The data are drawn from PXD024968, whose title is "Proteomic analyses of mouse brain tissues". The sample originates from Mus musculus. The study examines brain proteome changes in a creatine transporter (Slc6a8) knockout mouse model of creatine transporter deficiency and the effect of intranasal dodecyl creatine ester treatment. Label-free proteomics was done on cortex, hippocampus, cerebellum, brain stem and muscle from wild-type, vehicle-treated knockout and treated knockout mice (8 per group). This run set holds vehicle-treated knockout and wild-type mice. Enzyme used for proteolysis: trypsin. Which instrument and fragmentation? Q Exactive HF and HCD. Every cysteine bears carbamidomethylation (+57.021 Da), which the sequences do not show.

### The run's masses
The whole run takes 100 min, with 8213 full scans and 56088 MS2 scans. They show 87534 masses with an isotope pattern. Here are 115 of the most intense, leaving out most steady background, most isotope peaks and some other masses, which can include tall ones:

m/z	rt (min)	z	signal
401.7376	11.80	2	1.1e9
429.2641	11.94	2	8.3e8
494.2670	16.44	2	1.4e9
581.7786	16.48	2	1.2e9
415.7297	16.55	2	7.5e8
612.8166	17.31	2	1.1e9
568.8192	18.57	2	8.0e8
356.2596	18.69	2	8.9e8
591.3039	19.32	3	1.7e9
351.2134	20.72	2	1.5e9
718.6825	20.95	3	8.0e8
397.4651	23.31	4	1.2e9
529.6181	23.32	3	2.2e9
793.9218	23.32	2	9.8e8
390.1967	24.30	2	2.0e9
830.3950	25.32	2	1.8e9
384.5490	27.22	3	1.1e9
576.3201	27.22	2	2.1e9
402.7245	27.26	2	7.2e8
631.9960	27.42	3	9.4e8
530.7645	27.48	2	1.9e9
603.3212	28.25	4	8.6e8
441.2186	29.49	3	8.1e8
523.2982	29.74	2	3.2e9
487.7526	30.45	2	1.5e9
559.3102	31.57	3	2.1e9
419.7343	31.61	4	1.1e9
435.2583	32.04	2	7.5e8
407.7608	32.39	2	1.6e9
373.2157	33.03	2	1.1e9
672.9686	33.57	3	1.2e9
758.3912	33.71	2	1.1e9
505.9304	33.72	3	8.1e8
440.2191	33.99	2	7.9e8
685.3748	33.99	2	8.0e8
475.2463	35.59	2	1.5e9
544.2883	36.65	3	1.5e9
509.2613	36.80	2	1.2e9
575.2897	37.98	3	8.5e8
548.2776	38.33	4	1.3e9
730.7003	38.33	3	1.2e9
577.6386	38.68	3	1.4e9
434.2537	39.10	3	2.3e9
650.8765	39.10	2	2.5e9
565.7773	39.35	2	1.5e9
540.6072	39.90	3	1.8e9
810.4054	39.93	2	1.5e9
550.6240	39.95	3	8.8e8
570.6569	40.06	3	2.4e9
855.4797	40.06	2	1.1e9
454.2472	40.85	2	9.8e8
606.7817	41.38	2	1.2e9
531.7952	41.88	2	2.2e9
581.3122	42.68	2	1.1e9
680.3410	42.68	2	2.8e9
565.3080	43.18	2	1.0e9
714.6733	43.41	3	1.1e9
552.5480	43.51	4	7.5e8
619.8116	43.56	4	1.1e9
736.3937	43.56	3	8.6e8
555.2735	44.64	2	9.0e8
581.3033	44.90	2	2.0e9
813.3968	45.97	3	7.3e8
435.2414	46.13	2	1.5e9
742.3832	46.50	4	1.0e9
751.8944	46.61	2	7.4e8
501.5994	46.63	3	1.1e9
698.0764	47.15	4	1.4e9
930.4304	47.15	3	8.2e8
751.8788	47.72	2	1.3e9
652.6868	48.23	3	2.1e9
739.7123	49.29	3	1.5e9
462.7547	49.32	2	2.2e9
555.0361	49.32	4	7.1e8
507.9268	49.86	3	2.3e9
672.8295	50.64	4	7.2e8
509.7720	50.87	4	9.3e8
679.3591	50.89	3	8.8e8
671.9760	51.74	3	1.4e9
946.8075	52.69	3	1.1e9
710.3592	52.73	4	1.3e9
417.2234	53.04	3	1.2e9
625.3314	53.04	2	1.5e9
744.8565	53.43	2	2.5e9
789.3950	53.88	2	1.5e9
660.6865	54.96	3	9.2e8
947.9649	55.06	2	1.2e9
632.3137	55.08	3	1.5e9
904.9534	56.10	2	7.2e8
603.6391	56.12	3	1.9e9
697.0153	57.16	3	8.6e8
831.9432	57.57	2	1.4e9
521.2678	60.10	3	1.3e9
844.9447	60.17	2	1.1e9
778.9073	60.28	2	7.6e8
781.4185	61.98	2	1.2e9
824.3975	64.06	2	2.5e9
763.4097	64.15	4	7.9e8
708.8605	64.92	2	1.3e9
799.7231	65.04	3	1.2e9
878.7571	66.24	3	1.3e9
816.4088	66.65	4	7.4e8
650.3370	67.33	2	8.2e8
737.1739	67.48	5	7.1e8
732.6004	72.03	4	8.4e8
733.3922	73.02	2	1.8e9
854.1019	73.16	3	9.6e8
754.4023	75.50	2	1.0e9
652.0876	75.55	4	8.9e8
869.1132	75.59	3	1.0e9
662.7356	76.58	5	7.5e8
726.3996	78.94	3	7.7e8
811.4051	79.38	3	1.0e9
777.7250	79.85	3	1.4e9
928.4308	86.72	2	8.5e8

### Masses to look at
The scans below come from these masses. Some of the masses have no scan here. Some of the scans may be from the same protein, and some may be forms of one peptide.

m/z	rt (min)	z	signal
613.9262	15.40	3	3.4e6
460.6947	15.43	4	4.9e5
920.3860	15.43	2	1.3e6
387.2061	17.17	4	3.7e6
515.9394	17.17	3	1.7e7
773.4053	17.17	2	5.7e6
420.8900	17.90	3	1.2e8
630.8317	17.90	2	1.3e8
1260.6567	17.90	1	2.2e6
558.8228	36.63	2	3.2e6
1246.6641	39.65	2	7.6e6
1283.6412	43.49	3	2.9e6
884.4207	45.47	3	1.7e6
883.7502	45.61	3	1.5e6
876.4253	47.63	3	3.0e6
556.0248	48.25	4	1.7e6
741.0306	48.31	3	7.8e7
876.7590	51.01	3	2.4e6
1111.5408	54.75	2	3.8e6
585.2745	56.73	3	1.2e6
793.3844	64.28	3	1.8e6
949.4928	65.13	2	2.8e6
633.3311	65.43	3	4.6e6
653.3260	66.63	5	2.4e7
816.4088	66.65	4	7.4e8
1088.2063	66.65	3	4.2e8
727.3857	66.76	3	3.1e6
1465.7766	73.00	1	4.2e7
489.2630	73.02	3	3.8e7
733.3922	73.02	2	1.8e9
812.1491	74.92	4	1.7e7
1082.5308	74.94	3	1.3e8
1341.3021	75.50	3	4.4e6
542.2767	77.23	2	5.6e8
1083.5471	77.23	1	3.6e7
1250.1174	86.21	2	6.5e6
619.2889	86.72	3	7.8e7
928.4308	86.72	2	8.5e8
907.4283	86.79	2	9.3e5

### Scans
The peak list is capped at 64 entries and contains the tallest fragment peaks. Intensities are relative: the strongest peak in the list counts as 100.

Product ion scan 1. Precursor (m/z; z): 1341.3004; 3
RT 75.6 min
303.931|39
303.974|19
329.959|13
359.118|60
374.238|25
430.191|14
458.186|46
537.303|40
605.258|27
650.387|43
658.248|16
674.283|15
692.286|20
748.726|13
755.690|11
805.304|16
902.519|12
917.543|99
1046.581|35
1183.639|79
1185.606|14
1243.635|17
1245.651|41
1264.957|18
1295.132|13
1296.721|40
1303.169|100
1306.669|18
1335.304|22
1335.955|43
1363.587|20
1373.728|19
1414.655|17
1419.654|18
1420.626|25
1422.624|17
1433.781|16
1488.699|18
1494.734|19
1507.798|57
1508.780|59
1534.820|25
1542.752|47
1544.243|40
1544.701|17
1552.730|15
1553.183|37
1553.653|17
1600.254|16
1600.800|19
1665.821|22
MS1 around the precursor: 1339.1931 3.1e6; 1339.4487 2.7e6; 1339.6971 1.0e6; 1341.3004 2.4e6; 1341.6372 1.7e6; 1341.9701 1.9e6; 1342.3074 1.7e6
Annotation: y(8) at 917.543, y(10) at 1183.639, b(3) at 359.118, y(26)^2 at 1542.752, b(4) at 458.186, y(5) at 650.387, y(4) at 537.303, y(11) at 1296.721, b(26)^2 at 1553.183, y(9) at 1046.581, b(5) at 605.258, y(3) at 374.238, y(13) at 1534.820, y(28)^2 at 1665.821, parent-18^3 at 1335.304, b(6) at 692.286, b(23)^2 at 1363.587, y(12) at 1433.781, y(27)^2 at 1600.254, b(7)-18 at 805.304, b(6)-18 at 674.283, a(4) at 430.191
Candidates, best first:
1) DDQVFSMN(+0.98)PPKYDKIEDMAMMTHLHEPAVLYNLK: 45%
2) DDQVFSMNPPKYDKIEDMAMMTHLHEPAVLYNLK via the M+1 peak: 25%
The 1 Da shift has two readings: isotope or deamidation.
Source protein: Myosin-4 (Myh4, Q5SX39), if the peptide is right

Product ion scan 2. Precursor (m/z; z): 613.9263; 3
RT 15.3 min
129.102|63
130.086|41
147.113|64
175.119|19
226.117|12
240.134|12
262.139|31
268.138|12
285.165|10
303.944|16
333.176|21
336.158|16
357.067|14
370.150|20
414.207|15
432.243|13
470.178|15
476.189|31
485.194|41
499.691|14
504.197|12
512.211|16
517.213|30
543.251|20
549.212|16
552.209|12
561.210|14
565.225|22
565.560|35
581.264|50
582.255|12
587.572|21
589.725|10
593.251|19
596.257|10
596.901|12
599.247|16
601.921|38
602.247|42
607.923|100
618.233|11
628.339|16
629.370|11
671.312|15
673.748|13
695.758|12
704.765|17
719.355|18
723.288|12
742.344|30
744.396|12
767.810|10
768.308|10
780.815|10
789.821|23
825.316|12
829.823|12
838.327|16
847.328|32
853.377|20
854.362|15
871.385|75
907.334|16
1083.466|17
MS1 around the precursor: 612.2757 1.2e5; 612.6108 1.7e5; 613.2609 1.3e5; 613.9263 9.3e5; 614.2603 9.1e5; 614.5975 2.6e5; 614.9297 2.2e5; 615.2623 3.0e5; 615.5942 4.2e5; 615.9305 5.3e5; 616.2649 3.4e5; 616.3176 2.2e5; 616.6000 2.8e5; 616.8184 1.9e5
Annotation: parent-18^3 at 607.923, b(7) at 871.385, y(1) at 147.113, y(1)-18 at 129.102, y(9)^2 at 485.194, y(1)-17 at 130.086, b(15)^2 at 847.328, y(9)-18^2 at 476.189, y(2) at 262.139, b(6) at 742.344, b(14)^2 at 789.821, y(3) at 333.176, b(4) at 543.251, b(7)-18 at 853.377, y(7) at 719.355, b(12)^2 at 704.765, b(5)^2 at 336.158, b(15)-18^2 at 838.327, b(5) at 671.312, b(7)-17 at 854.362, b(3) at 414.207, b(9)^2 at 561.210, y(4) at 432.243, b(9)-18^2 at 552.209, b(12)-18^2 at 695.758, b(2)-17 at 268.138, b(14)-18^2 at 780.815, b(2) at 285.165, b(10)^2 at 589.725
Candidates, best first:
1) QREEQAEPDGTEVADK with a calcium ion in place of two protons (+37.947 Da); the site is not settled: 90%
Source protein: Myosin-4 (Myh4, Q5SX39) (or a close relative)

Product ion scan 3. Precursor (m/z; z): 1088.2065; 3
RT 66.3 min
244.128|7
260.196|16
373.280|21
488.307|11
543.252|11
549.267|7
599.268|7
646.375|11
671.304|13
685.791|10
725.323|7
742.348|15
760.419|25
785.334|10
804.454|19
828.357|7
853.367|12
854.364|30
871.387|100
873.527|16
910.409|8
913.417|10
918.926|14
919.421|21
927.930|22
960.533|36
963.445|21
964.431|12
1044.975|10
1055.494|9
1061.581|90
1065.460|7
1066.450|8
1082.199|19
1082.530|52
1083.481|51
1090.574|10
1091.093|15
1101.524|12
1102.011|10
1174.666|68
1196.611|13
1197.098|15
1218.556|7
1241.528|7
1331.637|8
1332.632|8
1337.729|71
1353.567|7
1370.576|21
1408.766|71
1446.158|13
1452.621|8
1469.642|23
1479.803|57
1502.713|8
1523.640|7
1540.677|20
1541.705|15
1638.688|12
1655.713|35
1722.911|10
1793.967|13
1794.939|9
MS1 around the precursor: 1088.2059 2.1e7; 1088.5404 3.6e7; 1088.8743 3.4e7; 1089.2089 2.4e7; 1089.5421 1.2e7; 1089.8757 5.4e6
Compared with scan 2, the neutral mass is about 1422.84 Da heavier. Shared peaks include scan 2's b(4), b(5), b(6) and b(7). Shifted by that mass, divided by the ion's charge: that scan's y(9)^2 to 1196.611 (y(23)^2 here).
Annotation: b(7) at 871.387, y(10) at 1061.581, y(12) at 1337.729, y(13) at 1408.766, y(11) at 1174.666, y(14) at 1479.803, parent-17^3 at 1082.530, b(9) at 1083.481, y(9) at 960.533, b(15) at 1655.713, b(7)-17 at 854.364, y(7) at 760.419, b(13) at 1469.642, b(17)^2 at 927.930, b(12) at 1370.576, b(18)^2 at 963.445, y(3) at 373.280, b(17)-17^2 at 919.421, b(14) at 1540.677, y(15)^2 at 804.454, parent-18^3 at 1082.199, y(2) at 260.196, b(6) at 742.348, b(17)-18^2 at 918.926, y(23)^2 at 1196.611, y(17) at 1793.967, b(5) at 671.304, b(20)^2 at 1101.524, b(15)-17 at 1638.688, b(7)-18 at 853.367, y(4) at 488.307, b(4) at 543.252, y(6) at 646.375, y(16) at 1722.911, y(21)^2 at 1090.574, b(19)^2 at 1044.975, b(12)^2 at 685.791, b(9)-17 at 1066.450, b(13)-17 at 1452.621, DK internal at 244.128, b(12)-17 at 1353.567, b(6)-17 at 725.323, b(9)-18 at 1065.460, PDGTEV internal at 599.268, b(11) at 1241.528, b(14)-17 at 1523.640, b(15)^2 at 828.357
Candidates, best first:
1) QREEQAEPDGTEVADKAAYLTSLNSADLLK: 99%
Source protein: Myosin-4 (Myh4, Q5SX39)

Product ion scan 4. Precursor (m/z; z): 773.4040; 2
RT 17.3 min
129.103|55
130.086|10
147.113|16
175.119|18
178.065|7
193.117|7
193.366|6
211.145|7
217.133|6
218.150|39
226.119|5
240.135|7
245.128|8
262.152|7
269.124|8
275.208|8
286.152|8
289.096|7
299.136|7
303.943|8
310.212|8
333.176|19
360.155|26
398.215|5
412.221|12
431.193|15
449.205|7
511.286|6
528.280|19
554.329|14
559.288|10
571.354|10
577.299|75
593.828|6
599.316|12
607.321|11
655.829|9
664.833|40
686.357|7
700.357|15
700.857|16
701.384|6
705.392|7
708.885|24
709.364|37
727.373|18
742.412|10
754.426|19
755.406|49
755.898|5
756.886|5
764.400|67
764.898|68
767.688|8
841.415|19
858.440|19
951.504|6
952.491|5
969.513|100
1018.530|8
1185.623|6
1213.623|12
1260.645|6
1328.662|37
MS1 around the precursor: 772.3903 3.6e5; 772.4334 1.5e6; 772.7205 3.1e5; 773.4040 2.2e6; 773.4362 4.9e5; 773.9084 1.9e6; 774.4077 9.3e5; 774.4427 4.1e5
Annotation: b(8) at 969.513, y(5) at 577.299, parent-17^2 at 764.898, parent-18^2 at 764.400, y(1)-18 at 129.103, b(11)^2 at 664.833, y(2) at 218.150, b(11) at 1328.662, b(6)-18 at 709.364, PFD internal at 360.155, y(12)^2 at 708.885, b(4) at 528.280, b(7) at 841.415, y(3) at 333.176, b(6) at 727.373, b(12)^2+i at 700.857, y(1) at 147.113, b(12)^2 at 700.357, PFDA internal at 431.193, b(5) at 599.316, b(10) at 1213.623, b(10)^2 at 607.321, y(5)-18 at 559.288, y(1)-17 at 130.086, b(11)-18^2 at 655.829, y(9) at 1018.530, b(2)-17 at 269.124, b(2) at 286.152, PF internal at 245.128, y(6) at 705.392, b(8)-18 at 951.504, PF-28 internal at 217.133, b(8)-17 at 952.491
Candidates, best first:
1) ERIEAQNKPFDAK: 99%
Source protein: Myosin-4 (Myh4, Q5SX39) (or a close relative)

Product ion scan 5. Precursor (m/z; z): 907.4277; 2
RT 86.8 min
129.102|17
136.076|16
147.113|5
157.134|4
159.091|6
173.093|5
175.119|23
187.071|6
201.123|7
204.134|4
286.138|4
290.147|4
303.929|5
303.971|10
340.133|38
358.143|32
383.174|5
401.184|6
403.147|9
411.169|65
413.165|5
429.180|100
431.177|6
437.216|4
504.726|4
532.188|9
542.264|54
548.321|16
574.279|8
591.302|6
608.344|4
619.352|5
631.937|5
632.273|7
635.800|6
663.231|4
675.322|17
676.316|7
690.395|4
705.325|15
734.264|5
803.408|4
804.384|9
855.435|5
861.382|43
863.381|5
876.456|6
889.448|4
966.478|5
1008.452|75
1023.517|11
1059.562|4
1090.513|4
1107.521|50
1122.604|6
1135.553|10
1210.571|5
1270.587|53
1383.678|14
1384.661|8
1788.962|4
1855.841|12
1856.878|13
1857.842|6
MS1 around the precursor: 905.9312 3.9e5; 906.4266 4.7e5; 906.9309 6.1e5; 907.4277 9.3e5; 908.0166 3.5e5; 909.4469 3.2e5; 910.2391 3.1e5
Annotation: y(1) at 175.119, y(4) at 548.321, Imm-Y at 136.076, y(9) at 1023.517, y(8) at 876.456, y(10) at 1122.604, y(5) at 619.352, y(6) at 690.395
Candidates, best first:
1) SSDAEMAVFGEAAPYLR: 90%
Source protein: Myosin-4 (Myh4, Q5SX39) (or a close relative)

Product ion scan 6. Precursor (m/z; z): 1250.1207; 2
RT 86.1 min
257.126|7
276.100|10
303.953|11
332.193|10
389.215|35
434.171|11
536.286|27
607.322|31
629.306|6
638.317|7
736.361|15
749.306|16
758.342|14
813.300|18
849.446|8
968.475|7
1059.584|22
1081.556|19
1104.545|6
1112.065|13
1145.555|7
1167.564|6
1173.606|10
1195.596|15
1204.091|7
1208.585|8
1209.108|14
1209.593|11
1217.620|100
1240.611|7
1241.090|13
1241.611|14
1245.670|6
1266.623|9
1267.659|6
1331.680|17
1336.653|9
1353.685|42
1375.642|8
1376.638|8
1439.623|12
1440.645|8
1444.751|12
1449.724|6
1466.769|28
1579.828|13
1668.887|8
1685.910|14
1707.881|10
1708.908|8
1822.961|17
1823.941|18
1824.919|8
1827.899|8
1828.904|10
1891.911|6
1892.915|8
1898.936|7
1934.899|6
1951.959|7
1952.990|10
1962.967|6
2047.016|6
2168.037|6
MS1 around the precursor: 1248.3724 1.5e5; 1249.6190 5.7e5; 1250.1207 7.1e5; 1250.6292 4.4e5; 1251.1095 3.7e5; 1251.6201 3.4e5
Annotation: y(4) at 389.215, y(6) at 607.322, y(5) at 536.286, y(10) at 1059.584, y(17) at 1823.941, y(7) at 736.361, parent-17^2 at 1241.611, b(4) at 434.171, y(18) at 1952.990, y(3) at 332.193, b(2) at 276.100, y(11) at 1173.606, y(16)-18 at 1708.908, y(8) at 849.446, b(17) at 1892.915, y(18)-17^2 at 968.475, b(20) at 2168.037
Candidates, best first:
1) M(+15.99)QGTLED(-18.01)QIIQANPLLEAFGNAK: 50%
2) M(+15.99)QGTLE(-18.01)DQIIQANPLLEAFGNAK: 5%
Same sequence; the site is what is uncertain.
Source protein: a variant or close relative of Myosin-4 (Myh4, Q5SX39), if the peptide is right

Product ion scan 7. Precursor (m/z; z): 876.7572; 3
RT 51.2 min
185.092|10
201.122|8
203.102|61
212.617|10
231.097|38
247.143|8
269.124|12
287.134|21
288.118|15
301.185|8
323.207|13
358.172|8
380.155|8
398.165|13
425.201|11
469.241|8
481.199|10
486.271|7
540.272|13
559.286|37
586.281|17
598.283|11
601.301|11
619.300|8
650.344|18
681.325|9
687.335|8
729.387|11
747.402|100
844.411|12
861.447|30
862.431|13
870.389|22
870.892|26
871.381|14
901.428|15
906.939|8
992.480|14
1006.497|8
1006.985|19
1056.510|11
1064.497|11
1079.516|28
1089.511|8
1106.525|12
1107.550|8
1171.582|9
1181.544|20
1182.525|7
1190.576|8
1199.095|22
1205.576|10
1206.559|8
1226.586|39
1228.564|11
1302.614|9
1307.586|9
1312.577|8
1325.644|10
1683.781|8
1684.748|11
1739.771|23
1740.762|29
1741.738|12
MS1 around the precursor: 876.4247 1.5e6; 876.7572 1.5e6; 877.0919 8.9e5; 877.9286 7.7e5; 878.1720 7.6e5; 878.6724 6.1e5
Annotation: y(6) at 747.402, a(2) at 203.102, y(10) at 1226.586, b(2) at 231.097, y(7) at 861.447, y(9) at 1079.516, y(22)^2 at 1199.095, GGAT internal at 287.134, y(5) at 650.344, b(3) at 288.118, y(8) at 992.480, PPK internal at 323.207, b(5)-18 at 398.165, y(9)^2 at 540.272, y(7)-17 at 844.411, b(7)-18 at 598.283, y(6)-18 at 729.387, y(3) at 425.201, y(11) at 1325.644, b(13) at 1302.614, y(14) at 1683.781, TV internal at 201.122, y(22)-17^2 at 1190.576, y(17)^2 at 1006.497, VF internal at 247.143, PPKY internal at 486.271
Candidates, best first:
1) TEGGATVTVKDDQVFSMNPPKYDK via the M+1 peak: 80%
2) TEGGATVTVKDDQ(+0.98)VFSMNPPKYDK: 10%
The 1 Da shift has two readings: isotope or deamidation.
Source protein: Myosin-4 (Myh4, Q5SX39)

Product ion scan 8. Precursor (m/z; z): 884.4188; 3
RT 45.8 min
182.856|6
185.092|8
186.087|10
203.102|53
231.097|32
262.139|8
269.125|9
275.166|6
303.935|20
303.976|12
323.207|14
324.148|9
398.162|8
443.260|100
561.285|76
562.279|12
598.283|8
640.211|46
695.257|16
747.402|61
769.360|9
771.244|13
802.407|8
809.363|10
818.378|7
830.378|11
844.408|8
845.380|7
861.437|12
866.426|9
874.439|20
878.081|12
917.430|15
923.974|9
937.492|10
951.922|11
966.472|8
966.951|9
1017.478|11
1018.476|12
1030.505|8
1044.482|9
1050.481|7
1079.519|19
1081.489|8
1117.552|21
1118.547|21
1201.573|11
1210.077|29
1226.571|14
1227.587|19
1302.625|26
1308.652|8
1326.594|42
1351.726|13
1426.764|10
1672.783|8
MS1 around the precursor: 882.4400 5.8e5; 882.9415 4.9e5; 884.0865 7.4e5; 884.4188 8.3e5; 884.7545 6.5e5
Annotation: y(6) at 747.402, a(2) at 203.102, b(13) at 1326.594, b(2) at 231.097, y(19)^2 at 1118.547, y(9) at 1079.519, y(10) at 1226.571, PPK internal at 323.207, y(7) at 861.437, y(17)^2 at 1018.476, b(16)^2 at 830.378, GGA internal at 186.087, y(7)-17 at 844.408, b(7)-18 at 598.283, y(2) at 262.139, y(11)-17 at 1308.652, b(5)-18 at 398.162
Candidates, best first:
1) TEGGATVTVKDDQVFSMNPPKYDK with an aluminium ion in place of three protons (+23.958 Da); the site is not settled: 40%
Source protein: Myosin-4 (Myh4, Q5SX39), if the peptide is right

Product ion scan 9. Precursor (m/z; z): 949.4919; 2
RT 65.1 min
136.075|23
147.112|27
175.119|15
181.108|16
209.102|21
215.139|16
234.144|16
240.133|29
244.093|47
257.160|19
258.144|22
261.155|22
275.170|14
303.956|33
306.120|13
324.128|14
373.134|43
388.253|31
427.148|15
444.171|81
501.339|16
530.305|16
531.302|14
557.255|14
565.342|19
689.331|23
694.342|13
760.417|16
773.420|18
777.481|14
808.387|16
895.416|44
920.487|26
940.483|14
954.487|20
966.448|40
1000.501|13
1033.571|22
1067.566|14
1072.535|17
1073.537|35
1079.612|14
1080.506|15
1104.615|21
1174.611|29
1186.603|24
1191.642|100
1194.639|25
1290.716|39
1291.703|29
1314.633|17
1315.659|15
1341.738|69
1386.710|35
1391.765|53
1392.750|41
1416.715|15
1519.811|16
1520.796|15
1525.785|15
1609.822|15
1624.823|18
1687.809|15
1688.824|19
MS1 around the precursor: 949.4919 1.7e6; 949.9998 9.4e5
Annotation: no ion series assigned
Candidates, best first: no confident match

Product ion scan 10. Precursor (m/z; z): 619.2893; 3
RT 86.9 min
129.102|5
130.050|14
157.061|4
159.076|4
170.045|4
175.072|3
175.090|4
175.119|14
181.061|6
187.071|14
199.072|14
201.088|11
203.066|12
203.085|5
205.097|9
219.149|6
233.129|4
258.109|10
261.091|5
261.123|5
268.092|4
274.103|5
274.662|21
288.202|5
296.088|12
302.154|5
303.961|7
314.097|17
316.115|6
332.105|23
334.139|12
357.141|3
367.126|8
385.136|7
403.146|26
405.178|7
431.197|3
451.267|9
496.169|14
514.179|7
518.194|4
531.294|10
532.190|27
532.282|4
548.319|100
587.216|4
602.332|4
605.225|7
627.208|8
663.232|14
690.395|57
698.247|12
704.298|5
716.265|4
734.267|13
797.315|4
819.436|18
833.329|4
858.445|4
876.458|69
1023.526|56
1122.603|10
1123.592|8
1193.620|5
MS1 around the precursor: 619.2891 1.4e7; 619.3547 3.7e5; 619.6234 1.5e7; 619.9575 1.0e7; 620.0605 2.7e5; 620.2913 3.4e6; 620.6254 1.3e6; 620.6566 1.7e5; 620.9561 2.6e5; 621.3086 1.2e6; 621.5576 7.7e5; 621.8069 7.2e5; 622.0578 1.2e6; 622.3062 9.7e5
Compared with scan 5, this peptide measures about 42.01 Da heavier. Shared peaks include scan 5's y(1), y(4), y(6), y(8), y(9) and y(10).
Annotation: y(4) at 548.319, y(8) at 876.458, y(6) at 690.395, y(9) at 1023.526, b(5) at 532.190, b(4) at 403.146, b(3) at 332.105, y(4)^2 at 274.662, y(7) at 819.436, b(3)-18 at 314.097, DA internal at 187.071, b(2)-18 at 199.072, b(6) at 663.232, b(1) at 130.050, y(1) at 175.119, b(7) at 734.267, FGE internal at 334.139, SD internal at 203.066, AE internal at 201.088, y(10) at 1122.603, y(4)-17 at 531.294, GEA internal at 258.109, FG internal at 205.097, y(3) at 451.267, b(4)-18 at 385.136, b(5)-18 at 514.179, FGEA internal at 405.178, DAE internal at 316.115, SDA internal at 274.103, EM internal at 261.091, MAV internal at 302.154, MA internal at 203.085, PY internal at 261.123, y(2) at 288.202, DA-28 internal at 159.076, y(5)-17 at 602.332, b(8) at 833.329, PY-28 internal at 233.129, MA-28 internal at 175.090, y(8)-18 at 858.445, SD-28 internal at 175.072, EMAV internal at 431.197
Candidates, best first:
1) (+42.01)-SSDAEMAVFGEAAPYLR: 99%
Source protein: Myosin-4 (Myh4, Q5SX39) (or a close relative)

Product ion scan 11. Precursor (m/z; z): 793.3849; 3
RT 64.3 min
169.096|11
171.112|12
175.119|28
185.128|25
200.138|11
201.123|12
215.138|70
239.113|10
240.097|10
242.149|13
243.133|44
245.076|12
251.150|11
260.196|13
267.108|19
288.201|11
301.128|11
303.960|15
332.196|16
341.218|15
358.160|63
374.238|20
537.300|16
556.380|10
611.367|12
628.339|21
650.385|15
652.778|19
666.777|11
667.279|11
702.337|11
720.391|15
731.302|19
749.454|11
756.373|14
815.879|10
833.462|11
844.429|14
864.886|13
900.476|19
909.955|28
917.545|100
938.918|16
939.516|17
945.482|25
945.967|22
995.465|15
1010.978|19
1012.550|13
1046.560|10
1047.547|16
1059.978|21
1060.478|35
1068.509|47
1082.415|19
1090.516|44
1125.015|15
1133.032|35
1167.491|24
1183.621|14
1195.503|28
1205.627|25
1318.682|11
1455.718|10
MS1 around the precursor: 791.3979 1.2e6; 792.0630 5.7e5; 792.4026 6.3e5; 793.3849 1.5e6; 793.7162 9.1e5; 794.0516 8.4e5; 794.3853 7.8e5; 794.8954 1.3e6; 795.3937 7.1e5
Annotation: no ion series assigned
Candidates, best first: unassigned

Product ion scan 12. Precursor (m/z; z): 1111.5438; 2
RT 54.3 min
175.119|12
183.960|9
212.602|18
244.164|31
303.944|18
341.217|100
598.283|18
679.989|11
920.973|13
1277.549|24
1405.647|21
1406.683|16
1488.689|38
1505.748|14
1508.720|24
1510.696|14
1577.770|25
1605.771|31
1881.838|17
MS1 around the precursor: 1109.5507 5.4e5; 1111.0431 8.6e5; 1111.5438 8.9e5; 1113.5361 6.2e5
Annotation: y(3) at 341.217, y(14) at 1605.771, y(2) at 244.164, b(7)-18 at 598.283
Candidates, best first:
1) TEGGATVTVKDDQVFSMNPPK via the M+1 peak: 60%
Source protein: Myosin-4 (Myh4, Q5SX39), if the peptide is right

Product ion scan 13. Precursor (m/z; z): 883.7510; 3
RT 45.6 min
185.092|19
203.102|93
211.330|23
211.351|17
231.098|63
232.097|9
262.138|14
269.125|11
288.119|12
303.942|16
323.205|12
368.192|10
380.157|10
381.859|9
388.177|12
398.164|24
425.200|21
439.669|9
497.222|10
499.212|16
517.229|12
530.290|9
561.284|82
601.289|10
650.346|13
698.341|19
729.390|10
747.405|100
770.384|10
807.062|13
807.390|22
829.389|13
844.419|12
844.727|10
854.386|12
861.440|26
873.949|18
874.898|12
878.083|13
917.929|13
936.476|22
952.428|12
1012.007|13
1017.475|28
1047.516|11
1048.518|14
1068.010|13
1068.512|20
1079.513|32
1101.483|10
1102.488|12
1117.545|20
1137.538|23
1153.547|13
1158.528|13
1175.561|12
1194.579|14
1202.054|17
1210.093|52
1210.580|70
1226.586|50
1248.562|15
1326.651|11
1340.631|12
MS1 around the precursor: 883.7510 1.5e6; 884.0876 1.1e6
Annotation: y(6) at 747.405, a(2) at 203.102, b(2) at 231.098, y(22)^2 at 1210.093, y(10) at 1226.586, y(9) at 1079.513, y(17)^2 at 1017.475, y(7) at 861.440, b(5)-18 at 398.164, y(22)^3+i at 807.390, y(3) at 425.200, y(19)^2 at 1117.545, b(6)-18 at 499.212, y(2) at 262.138, b(22)^2 at 1194.579, y(22)^3 at 807.062, y(5) at 650.346, b(16)^2 at 829.389, parent-17^3 at 878.083, b(6) at 517.229, y(7)-17 at 844.419, b(3) at 288.119, y(6)-18 at 729.390
Candidates, best first:
1) TEGGATVTVKDDQVFSMNPPKYDK plus a sodium ion in place of a proton (+21.982 Da), site not determined: 90%
Source protein: Myosin-4 (Myh4, Q5SX39)

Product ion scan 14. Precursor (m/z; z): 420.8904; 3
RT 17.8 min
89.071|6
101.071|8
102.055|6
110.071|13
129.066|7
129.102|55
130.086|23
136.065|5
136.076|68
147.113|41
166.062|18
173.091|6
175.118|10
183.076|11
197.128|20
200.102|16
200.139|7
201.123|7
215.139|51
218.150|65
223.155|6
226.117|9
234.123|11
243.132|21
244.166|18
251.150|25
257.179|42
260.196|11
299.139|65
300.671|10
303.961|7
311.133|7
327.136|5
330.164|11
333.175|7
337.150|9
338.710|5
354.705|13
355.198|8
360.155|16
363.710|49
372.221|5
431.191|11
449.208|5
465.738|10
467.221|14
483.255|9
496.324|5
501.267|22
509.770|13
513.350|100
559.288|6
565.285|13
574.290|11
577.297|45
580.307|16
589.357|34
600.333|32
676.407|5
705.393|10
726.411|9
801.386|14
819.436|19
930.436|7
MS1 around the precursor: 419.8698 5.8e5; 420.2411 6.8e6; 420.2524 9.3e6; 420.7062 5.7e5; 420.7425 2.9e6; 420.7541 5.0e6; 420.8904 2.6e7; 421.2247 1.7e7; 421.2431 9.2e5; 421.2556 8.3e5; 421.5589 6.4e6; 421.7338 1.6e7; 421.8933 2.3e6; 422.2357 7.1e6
Compared with scan 4, the neutral mass is about 285.14 Da lighter. The peaks in common include that scan's y(1), y(2), y(3), y(5) and y(6). Shifted by that mass: scan 4's b(4) to 243.132 (b(2) here).
Annotation: y(2) at 218.150, y(1)-18 at 129.102, a(2) at 215.139, y(5) at 577.297, y(1) at 147.113, y(1)-17 at 130.086, b(2) at 243.132, y(7) at 819.436, PFD internal at 360.155, y(9)^2 at 509.770, y(10)-18^2 at 565.285, y(10)^2 at 574.290, PFDA internal at 431.191, y(6) at 705.393, y(8)-17^2 at 465.738, Imm-Q at 101.071, y(2)-18 at 200.139, y(2)-17 at 201.123, y(3) at 333.175, Imm-E at 102.055, y(5)-18 at 559.288
Candidates, best first:
1) IEAQNKPFDAK: 99%
Source protein: Myosin-4 (Myh4, Q5SX39) (or a close relative)

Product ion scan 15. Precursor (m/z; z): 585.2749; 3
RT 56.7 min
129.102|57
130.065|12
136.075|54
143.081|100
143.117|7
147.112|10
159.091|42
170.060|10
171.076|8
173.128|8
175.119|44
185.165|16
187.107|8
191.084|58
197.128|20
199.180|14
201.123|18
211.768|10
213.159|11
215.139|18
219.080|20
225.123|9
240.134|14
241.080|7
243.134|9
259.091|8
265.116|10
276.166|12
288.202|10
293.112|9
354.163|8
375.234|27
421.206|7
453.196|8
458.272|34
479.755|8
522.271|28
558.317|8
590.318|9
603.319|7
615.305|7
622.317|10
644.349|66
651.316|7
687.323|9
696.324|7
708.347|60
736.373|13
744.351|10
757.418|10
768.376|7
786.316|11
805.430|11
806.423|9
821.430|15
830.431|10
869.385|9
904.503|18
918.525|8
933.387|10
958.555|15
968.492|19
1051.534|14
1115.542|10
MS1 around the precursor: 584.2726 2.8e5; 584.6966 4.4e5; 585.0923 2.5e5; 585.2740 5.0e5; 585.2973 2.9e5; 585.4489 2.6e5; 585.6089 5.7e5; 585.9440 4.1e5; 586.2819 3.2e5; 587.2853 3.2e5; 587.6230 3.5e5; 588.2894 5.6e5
Annotation: y(5)-64 at 644.349, y(5) at 708.347, a(2) at 191.084, Imm-Y at 136.075, y(1) at 175.119, Imm-W at 159.091, y(4)-64 at 458.272, y(4) at 522.271, y(3) at 375.234, b(2) at 219.080, y(7) at 968.492, y(7)-64 at 904.503, y(6) at 821.430, y(8)-64 at 1051.534, y(11)-64^2 at 736.373, y(2) at 276.166, b(6) at 786.316, y(9)^2 at 622.317, b(7) at 933.387, y(8) at 1115.542, b(7)-64 at 869.385, y(9)-64^2 at 590.318, y(11)^2 at 768.376, YEK internal at 421.206
Candidates, best first:
1) SMYEKM(+15.99)FLWM(+15.99)VTR: 99%
Source protein: Myosin-4 (Myh4, Q5SX39)

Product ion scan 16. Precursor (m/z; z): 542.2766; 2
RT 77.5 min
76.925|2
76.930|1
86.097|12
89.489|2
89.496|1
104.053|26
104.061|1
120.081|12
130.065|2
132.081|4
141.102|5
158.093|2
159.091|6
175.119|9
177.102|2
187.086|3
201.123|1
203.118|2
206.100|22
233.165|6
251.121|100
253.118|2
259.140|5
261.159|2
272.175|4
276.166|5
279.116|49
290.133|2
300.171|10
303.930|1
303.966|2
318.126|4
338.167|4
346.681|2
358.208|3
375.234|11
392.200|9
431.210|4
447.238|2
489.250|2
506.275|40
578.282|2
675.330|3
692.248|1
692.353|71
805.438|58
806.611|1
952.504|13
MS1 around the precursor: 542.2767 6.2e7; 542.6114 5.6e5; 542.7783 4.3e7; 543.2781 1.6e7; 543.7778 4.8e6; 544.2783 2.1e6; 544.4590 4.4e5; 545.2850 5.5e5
Relative to scan 15, the neutral mass is about 670.26 Da lighter. Shared peaks include that scan's y(1), y(2) and y(3).
Annotation: a(2) at 251.121, y(5) at 692.353, y(6) at 805.438, b(2) at 279.116, y(4) at 506.275, Imm-M at 104.053, y(7) at 952.504, Imm-L/I at 86.097, Imm-F at 120.081, y(3) at 375.234, LW internal at 300.171, y(1) at 175.119, b(3) at 392.200, Imm-W at 159.091, FL-28 internal at 233.165, y(2)-17 at 259.140, y(2) at 276.166, LW-28 internal at 272.175, LWM internal at 431.210, y(5)-17^2 at 338.167, WM internal at 318.126, y(5)-17 at 675.330, y(3)-17 at 358.208, b(4) at 578.282, FL internal at 261.159, y(4)-17 at 489.250, WM-28 internal at 290.133, y(1)-17 at 158.093, FLW internal at 447.238, y(5)^2 at 346.681, VT internal at 201.123
Candidates, best first:
1) MFLWMVTR: 99%
Source protein: Myosin-4 (Myh4, Q5SX39) (or a close relative)

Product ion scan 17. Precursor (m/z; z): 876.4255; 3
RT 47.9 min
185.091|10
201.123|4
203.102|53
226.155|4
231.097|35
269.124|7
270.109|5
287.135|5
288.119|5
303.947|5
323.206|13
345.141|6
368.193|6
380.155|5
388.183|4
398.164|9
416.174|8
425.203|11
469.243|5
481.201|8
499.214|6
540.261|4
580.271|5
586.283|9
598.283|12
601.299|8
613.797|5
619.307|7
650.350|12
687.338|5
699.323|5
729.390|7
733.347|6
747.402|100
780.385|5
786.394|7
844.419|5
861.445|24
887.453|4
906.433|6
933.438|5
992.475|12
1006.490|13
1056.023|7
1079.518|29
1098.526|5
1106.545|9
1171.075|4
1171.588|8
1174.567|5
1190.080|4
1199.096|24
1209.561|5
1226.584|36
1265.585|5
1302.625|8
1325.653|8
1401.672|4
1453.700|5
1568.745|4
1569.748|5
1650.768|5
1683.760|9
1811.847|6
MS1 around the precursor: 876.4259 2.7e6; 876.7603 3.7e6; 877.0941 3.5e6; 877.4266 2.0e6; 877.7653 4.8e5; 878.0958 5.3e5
Relative to scan 13, the neutral mass is about 21.98 Da lighter. Shared peaks include that scan's b(2), b(3), y(3), y(5), y(6), y(7), y(9) and y(10). Shifted by that mass, divided by the ion's charge: scan 13's y(17)^2 to 1006.490, y(19)^2 to 1106.545, y(22)^2 to 1199.096.
Annotation: y(6) at 747.402, a(2) at 203.102, y(10) at 1226.584, b(2) at 231.097, y(9) at 1079.518, y(7) at 861.445, y(22)^2 at 1199.096, y(17)^2 at 1006.490, PPK internal at 323.206, y(8) at 992.475, y(5) at 650.350, b(7)-18 at 598.283, y(3) at 425.203, y(14) at 1683.760, y(19)^2 at 1106.545, b(5)-18 at 398.164, PPKYD internal at 601.299, b(13) at 1302.625, y(11) at 1325.653, b(5) at 416.174, y(18)^2 at 1056.023, y(6)-18 at 729.390, b(6)-18 at 499.214, y(15) at 1811.847, y(15)^2 at 906.433, b(4) at 345.141, b(12) at 1174.567, b(3) at 288.119, y(7)-17 at 844.419, y(12) at 1453.700, b(8)-18 at 699.323, GGAT internal at 287.135, y(10)^2 at 613.797, y(10)-17 at 1209.561, y(13)+i at 1569.748, b(3)-18 at 270.109, y(22)-18^2 at 1190.080, a(5) at 388.183, b(14) at 1401.672, PK internal at 226.155, y(9)^2 at 540.261, TV internal at 201.123, y(13) at 1568.745
Candidates, best first:
1) TEGGATVTVKDDQVFSMNPPKYDK: 99%
Source protein: Myosin-4 (Myh4, Q5SX39)

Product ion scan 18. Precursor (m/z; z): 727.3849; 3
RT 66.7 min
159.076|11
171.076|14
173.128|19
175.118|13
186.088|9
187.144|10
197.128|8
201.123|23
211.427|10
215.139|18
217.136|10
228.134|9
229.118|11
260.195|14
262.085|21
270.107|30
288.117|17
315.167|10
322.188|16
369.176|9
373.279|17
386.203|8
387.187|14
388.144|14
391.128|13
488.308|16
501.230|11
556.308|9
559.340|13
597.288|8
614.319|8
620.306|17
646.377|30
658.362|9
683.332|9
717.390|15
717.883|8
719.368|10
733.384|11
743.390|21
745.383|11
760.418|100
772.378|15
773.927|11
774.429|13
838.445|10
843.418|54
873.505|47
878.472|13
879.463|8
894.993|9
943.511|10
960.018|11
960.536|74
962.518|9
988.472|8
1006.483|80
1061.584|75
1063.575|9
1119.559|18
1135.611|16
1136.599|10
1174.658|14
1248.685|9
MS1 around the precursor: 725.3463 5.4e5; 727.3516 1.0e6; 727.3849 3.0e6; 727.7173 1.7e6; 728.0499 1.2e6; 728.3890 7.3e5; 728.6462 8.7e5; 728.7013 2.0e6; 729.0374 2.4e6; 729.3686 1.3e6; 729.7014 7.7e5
Relative to scan 3, the neutral mass is about 1082.46 Da lighter. The peaks in common include that scan's y(2), y(3), y(4), y(6), y(7), y(9), y(10) and y(11). Moved by the same mass: scan 3's b(12) to 288.117 (b(3) here), b(13) to 387.187 (b(4) here).
Annotation: y(7) at 760.418, b(10) at 1006.483, y(10) at 1061.584, y(9) at 960.536, b(9) at 843.418, y(8) at 873.505, b(3)-18 at 270.107, y(6) at 646.377, SL internal at 201.123, y(7)-17 at 743.390, SL-28 internal at 173.128, b(11) at 1119.559, LT internal at 215.139, b(3) at 288.117, y(3) at 373.279, y(4) at 488.308, b(8) at 772.378, y(11) at 1174.658, b(4) at 387.187, y(2) at 260.195, NSAD internal at 388.144, y(5) at 559.340, b(2) at 159.076, EV internal at 229.118, y(9)-17 at 943.511, y(3)^2 at 187.144, ADK internal at 315.167, b(4)-18 at 369.176, LN internal at 228.134, b(7)-18 at 683.332, LT-18 internal at 197.128, ADKA internal at 386.203, b(10)-18 at 988.472
Candidates, best first:
1) GTEVADKAAYLTSLNSADLLK: 99%
Source protein: Myosin-4 (Myh4, Q5SX39)

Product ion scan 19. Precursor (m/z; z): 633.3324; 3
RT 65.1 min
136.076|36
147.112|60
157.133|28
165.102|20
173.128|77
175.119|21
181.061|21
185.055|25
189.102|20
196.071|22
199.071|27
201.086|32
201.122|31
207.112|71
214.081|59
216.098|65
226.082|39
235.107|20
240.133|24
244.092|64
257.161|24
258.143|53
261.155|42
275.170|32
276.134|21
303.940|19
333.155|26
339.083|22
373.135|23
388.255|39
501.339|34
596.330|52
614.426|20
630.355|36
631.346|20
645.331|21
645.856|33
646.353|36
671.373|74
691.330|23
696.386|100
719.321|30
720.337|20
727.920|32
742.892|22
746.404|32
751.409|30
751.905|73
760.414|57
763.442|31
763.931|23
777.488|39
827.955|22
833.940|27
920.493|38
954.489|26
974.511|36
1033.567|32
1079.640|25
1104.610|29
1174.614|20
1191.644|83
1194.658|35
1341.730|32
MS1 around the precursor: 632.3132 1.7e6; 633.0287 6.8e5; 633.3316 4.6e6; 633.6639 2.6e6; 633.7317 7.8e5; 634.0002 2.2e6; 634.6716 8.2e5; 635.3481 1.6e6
Annotation: y(12)^2 at 696.386, y(10) at 1191.644, y(13)-17^2 at 751.905, y(1) at 147.112, b(3)-18 at 214.081, y(13)^2 at 760.414, VSA internal at 258.143, y(10)^2 at 596.330, y(2) at 261.155, y(7) at 920.493, y(11)^2+i at 646.353, y(11)^2 at 645.856, y(8) at 1033.567, y(13)-18^2 at 751.409, y(9) at 1104.610, y(14)^2 at 833.940, VSA-18 internal at 240.133, y(10)-17 at 1174.614
Candidates, best first:
1) GSSFQTVSALFRENLNK: 90%
Source protein: Myosin-4 (Myh4, Q5SX39) (or a close relative)
Probably co-isolated: NEEAIFDSSKYIILQK/3 at m/z 633.34, with b(2) at 244.092, y(2) at 275.170, b(3) at 373.135, y(3) at 388.255, y(4) at 501.339, y(5) at 614.426, y(6) at 777.488, y(9) at 1079.640, y(11) at 1341.730

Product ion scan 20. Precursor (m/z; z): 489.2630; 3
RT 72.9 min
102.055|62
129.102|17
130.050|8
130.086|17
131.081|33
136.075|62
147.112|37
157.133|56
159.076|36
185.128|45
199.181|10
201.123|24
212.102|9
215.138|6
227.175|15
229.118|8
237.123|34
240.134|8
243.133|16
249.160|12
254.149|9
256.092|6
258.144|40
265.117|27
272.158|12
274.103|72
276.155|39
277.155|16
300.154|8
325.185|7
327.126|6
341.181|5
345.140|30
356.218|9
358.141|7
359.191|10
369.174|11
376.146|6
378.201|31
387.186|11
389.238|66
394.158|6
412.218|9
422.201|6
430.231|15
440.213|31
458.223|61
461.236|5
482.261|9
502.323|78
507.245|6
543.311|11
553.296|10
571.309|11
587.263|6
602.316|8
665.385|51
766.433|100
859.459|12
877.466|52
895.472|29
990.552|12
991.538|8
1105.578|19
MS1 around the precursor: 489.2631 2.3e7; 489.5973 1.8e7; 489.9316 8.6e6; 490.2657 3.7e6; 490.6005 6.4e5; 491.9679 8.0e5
Annotation: y(6) at 766.433, y(4) at 502.323, SAD internal at 274.103, y(3) at 389.238, Imm-E at 102.055, Imm-Y at 136.075, b(5) at 458.223, a(2) at 157.133, y(7)-18 at 877.466, y(5) at 665.385, b(2) at 185.128, y(2)-18 at 258.144, y(2) at 276.155, y(1) at 147.112, AS internal at 159.076, TY-28 internal at 237.123, AS-28 internal at 131.081, b(5)-18 at 440.213, TYL internal at 378.201, ASAD internal at 345.140, y(7) at 895.472, TY internal at 265.117, DI-28 internal at 201.123, y(9)-18 at 1105.578, y(1)-17 at 130.086, y(1)-18 at 129.102, IE internal at 243.133, YL internal at 277.155, LL internal at 227.175, a(5) at 430.231, y(8)-18 at 990.552, b(3) at 272.158, YL-28 internal at 249.160, b(6) at 571.309, SADI internal at 387.186, a(6) at 543.311, LL-28 internal at 199.181, b(6)-18 at 553.296, LLE internal at 356.218, b(3)-18 at 254.149, ADI internal at 300.154, y(8)-17 at 991.538, DI internal at 229.118, b(4)-18 at 325.185, ETY-18 internal at 376.146, IETY internal at 507.245, ETY internal at 394.158, IE-28 internal at 215.138, SAD-18 internal at 256.092
Candidates, best first:
1) LASADIETYLLEK: 99%
Source protein: Myosin-4 (Myh4, Q5SX39) (or a close relative)

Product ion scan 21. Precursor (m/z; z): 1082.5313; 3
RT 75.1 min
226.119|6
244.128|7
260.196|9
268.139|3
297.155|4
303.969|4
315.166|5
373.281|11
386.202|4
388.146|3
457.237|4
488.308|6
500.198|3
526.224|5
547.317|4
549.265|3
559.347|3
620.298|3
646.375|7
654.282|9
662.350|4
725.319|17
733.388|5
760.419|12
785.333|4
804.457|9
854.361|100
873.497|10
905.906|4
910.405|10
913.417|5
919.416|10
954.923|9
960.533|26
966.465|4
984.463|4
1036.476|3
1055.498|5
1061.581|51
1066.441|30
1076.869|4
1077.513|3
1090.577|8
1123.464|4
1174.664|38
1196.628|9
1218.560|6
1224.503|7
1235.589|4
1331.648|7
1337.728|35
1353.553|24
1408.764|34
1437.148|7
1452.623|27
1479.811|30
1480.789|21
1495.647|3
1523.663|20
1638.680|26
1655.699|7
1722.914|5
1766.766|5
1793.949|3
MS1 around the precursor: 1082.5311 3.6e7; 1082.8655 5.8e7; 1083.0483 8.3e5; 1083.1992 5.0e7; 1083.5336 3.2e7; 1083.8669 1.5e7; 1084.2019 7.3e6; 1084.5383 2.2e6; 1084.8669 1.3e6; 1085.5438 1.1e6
Compared with scan 3, the neutral mass is about 17.03 Da lighter. The peaks in common include that scan's y(12), y(13), y(14), y(15)^2, y(16), y(17), y(21)^2 and y(23)^2. Shifted by that mass: scan 3's b(4) to 526.224, b(5) to 654.282, b(6) to 725.319, b(7) to 854.361, b(9) to 1066.441.
Annotation: b(7) at 854.361, y(10) at 1061.581, y(11) at 1174.664, y(12) at 1337.728, y(13) at 1408.764, y(14) at 1479.811, b(9) at 1066.441, b(13) at 1452.623, b(15) at 1638.680, y(9) at 960.533, b(12) at 1353.553, b(14) at 1523.663, b(6) at 725.319, y(7) at 760.419, y(3) at 373.281, y(8) at 873.497, b(17)-18^2 at 910.405, b(17)^2 at 919.416, b(5) at 654.282, b(18)^2 at 954.923, y(23)^2 at 1196.628, y(15)^2 at 804.457, y(2) at 260.196, y(21)^2 at 1090.577, y(6) at 646.375, b(27)^2 at 1437.148, DK internal at 244.128, b(11) at 1224.503, y(4) at 488.308, b(4) at 526.224, b(16) at 1766.766, ADK internal at 315.166, y(16) at 1722.914, ADKA internal at 386.202, b(10) at 1123.464, y(17) at 1793.949, PDGTE internal at 500.198, y(5) at 559.347, b(2) at 268.139, NSAD internal at 388.146
Candidates, best first:
1) (-17.03)-QREEQAEPDGTEVADKAAYLTSLNSADLLK: 99%
Source protein: Myosin-4 (Myh4, Q5SX39)

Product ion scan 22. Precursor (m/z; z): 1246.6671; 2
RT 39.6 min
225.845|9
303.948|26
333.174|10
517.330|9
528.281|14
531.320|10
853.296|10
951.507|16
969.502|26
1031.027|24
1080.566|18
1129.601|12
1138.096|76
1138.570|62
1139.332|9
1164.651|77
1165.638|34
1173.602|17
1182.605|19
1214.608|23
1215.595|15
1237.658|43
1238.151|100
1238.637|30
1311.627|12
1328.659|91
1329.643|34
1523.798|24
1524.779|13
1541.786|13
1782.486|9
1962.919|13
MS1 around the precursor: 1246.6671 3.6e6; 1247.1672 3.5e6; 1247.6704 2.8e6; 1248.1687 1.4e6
Annotation: parent-17^2 at 1238.151, b(11) at 1328.659, y(11) at 1164.651, b(20)^2 at 1138.096, parent-18^2 at 1237.658, b(8) at 969.502, b(18)^2 at 1031.027, y(14) at 1523.798, b(19)^2 at 1080.566, b(21)^2 at 1173.602, y(9) at 951.507, b(4) at 528.281, b(13)-17 at 1524.779, b(13) at 1541.786, b(11)-17 at 1311.627, y(3) at 333.174, y(5) at 531.320
Candidates, best first:
1) ERIEAQNKPFDAK(+14.02)SSVFVVDAK: 40%
Source protein: Myosin-4 (Myh4, Q5SX39) (or a close relative), if the peptide is right

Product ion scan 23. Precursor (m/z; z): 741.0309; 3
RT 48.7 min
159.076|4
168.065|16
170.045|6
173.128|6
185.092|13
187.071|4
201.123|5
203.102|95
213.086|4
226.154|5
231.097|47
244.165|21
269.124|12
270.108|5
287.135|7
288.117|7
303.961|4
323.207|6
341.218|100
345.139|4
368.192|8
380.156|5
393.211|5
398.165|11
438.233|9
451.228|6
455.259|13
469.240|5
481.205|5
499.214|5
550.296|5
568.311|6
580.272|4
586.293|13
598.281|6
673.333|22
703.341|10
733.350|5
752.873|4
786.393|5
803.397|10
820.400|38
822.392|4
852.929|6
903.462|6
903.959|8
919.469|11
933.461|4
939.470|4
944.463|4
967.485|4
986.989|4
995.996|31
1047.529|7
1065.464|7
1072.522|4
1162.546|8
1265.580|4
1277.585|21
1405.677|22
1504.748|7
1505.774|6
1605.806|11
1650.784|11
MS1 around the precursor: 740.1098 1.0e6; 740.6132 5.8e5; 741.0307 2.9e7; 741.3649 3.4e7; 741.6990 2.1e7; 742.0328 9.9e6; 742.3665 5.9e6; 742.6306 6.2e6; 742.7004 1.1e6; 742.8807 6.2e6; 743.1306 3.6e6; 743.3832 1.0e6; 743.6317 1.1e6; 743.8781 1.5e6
Relative to scan 17, the neutral mass is about 406.18 Da lighter. Recurring here: scan 17's b(2), b(3) and b(4). Shifted by that mass: scan 17's y(5) to 244.165 (y(2) here), y(6) to 341.218 (y(3) here), y(7) to 455.259 (y(4) here), y(8) to 586.293 (y(5) here), y(9) to 673.333 (y(6) here).
Annotation: y(3) at 341.218, a(2) at 203.102, b(2) at 231.097, y(7) at 820.400, y(19)^2 at 995.996, y(6) at 673.333, y(12) at 1405.677, y(11) at 1277.585, y(2) at 244.165, y(5) at 586.293, y(4) at 455.259, y(8) at 919.469, y(14) at 1605.806, b(5)-18 at 398.165, y(14)^2 at 803.397, y(12)^2 at 703.341, y(4)-17 at 438.233, y(10) at 1162.546, y(16)^2+i at 903.959, GGAT internal at 287.135, y(13) at 1504.748, y(9) at 1047.529, b(3) at 288.117, y(8)-18^2 at 451.228, y(16)^2 at 903.462, y(3)-18 at 323.207, TV-28 internal at 173.128, y(15)^2 at 852.929, b(7)-18 at 598.281, y(2)-18 at 226.154, b(6)-18 at 499.214, b(3)-18 at 270.108, TV internal at 201.123, y(19)-18^2 at 986.989, b(4) at 345.139, y(13)^2 at 752.873, EG internal at 187.071, EG-28 internal at 159.076, y(18)^2 at 967.485, b(2)-18 at 213.086
Candidates, best first:
1) TEGGATVTVKDDQVFSMNPPK: 99%
Source protein: Myosin-4 (Myh4, Q5SX39)

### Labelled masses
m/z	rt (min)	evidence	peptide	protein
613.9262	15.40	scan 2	QREEQAEPDGTEVADK, carrying a calcium ion in place of two protons (+37.947 Da) at an undetermined site	Myh4 (or a close relative)
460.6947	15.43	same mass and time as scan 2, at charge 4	QREEQAEPDGTEVADK with a calcium ion in place of two protons (+37.947 Da) (unlocalised)	Myh4 (or a close relative)
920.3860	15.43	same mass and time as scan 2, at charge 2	QREEQAEPDGTEVADK + a calcium ion in place of two protons (+37.947 Da) (site open)	Myh4 (or a close relative)
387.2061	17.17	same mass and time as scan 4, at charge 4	ERIEAQNKPFDAK	Myh4 (or a close relative)
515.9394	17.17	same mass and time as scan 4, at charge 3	ERIEAQNKPFDAK	Myh4 (or a close relative)
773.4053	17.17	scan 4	ERIEAQNKPFDAK	Myh4 (or a close relative)
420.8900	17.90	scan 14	IEAQNKPFDAK	Myh4 (or a close relative)
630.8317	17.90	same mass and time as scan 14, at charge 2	IEAQNKPFDAK	Myh4 (or a close relative)
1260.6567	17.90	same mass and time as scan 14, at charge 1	IEAQNKPFDAK	Myh4 (or a close relative)
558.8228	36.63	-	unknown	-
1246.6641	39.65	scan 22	ERIEAQNKPFDAK(+14.02)SSVFVVDAK (only a guess)	Myh4 (or a close relative), if the peptide is right
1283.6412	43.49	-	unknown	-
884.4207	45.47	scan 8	TEGGATVTVKDDQVFSMNPPKYDK, carrying an aluminium ion in place of three protons (+23.958 Da) at an undetermined site (only a guess)	Myh4, if the peptide is right
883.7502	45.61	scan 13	TEGGATVTVKDDQVFSMNPPKYDK, carrying a sodium ion in place of a proton (+21.982 Da) at an undetermined site	Myh4
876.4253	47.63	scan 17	TEGGATVTVKDDQVFSMNPPKYDK	Myh4
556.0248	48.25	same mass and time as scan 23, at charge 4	TEGGATVTVKDDQVFSMNPPK	Myh4
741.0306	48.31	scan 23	TEGGATVTVKDDQVFSMNPPK	Myh4
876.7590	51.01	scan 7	TEGGATVTVKDDQVFSMNPPKYDK via the M+1 peak (uncertain)	Myh4
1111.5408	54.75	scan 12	TEGGATVTVKDDQVFSMNPPK via the M+1 peak (uncertain)	Myh4, if the peptide is right
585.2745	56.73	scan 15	SMYEKM(+15.99)FLWM(+15.99)VTR	Myh4
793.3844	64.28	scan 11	unknown	-
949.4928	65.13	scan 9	unknown	-
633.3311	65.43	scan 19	GSSFQTVSALFRENLNK	Myh4 (or a close relative)
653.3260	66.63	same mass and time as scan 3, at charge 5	QREEQAEPDGTEVADKAAYLTSLNSADLLK	Myh4
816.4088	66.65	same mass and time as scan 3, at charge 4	QREEQAEPDGTEVADKAAYLTSLNSADLLK	Myh4
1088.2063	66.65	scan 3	QREEQAEPDGTEVADKAAYLTSLNSADLLK	Myh4
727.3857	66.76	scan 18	GTEVADKAAYLTSLNSADLLK	Myh4
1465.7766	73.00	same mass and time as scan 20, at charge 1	LASADIETYLLEK	Myh4 (or a close relative)
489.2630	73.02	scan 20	LASADIETYLLEK	Myh4 (or a close relative)
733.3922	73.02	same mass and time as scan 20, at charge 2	LASADIETYLLEK	Myh4 (or a close relative)
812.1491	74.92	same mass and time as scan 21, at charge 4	(-17.03)-QREEQAEPDGTEVADKAAYLTSLNSADLLK	Myh4
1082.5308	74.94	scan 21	(-17.03)-QREEQAEPDGTEVADKAAYLTSLNSADLLK	Myh4
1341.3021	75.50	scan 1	DDQVFSMN(+0.98)PPKYDKIEDMAMMTHLHEPAVLYNLK (only a guess)	Myh4, if the peptide is right
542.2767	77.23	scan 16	MFLWMVTR	Myh4 (or a close relative)
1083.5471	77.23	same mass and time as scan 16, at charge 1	MFLWMVTR	Myh4 (or a close relative)
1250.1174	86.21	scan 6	M(+15.99)QGTLED(-18.01)QIIQANPLLEAFGNAK (uncertain)	a variant or close relative of Myh4, if the peptide is right
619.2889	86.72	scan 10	(+42.01)-SSDAEMAVFGEAAPYLR	Myh4 (or a close relative)
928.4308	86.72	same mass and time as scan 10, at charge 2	(+42.01)-SSDAEMAVFGEAAPYLR	Myh4 (or a close relative)
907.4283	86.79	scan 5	SSDAEMAVFGEAAPYLR	Myh4 (or a close relative)

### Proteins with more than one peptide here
- Scans 2, 3, 4, 5, 7, 10, 13, 14, 15, 16, 17, 18, 19, 20, 21 and 23: 12 peptides of Myosin-4 (Myh4, Q5SX39). These scans cover residues 2-18, 23-35, 64-87, 261-273, 371-400, 433-445 and 645-661 of its 1939 residues. 7 of the peptides could also come from a close relative. Scans 1, 6, 8, 12 and 22 may belong here too.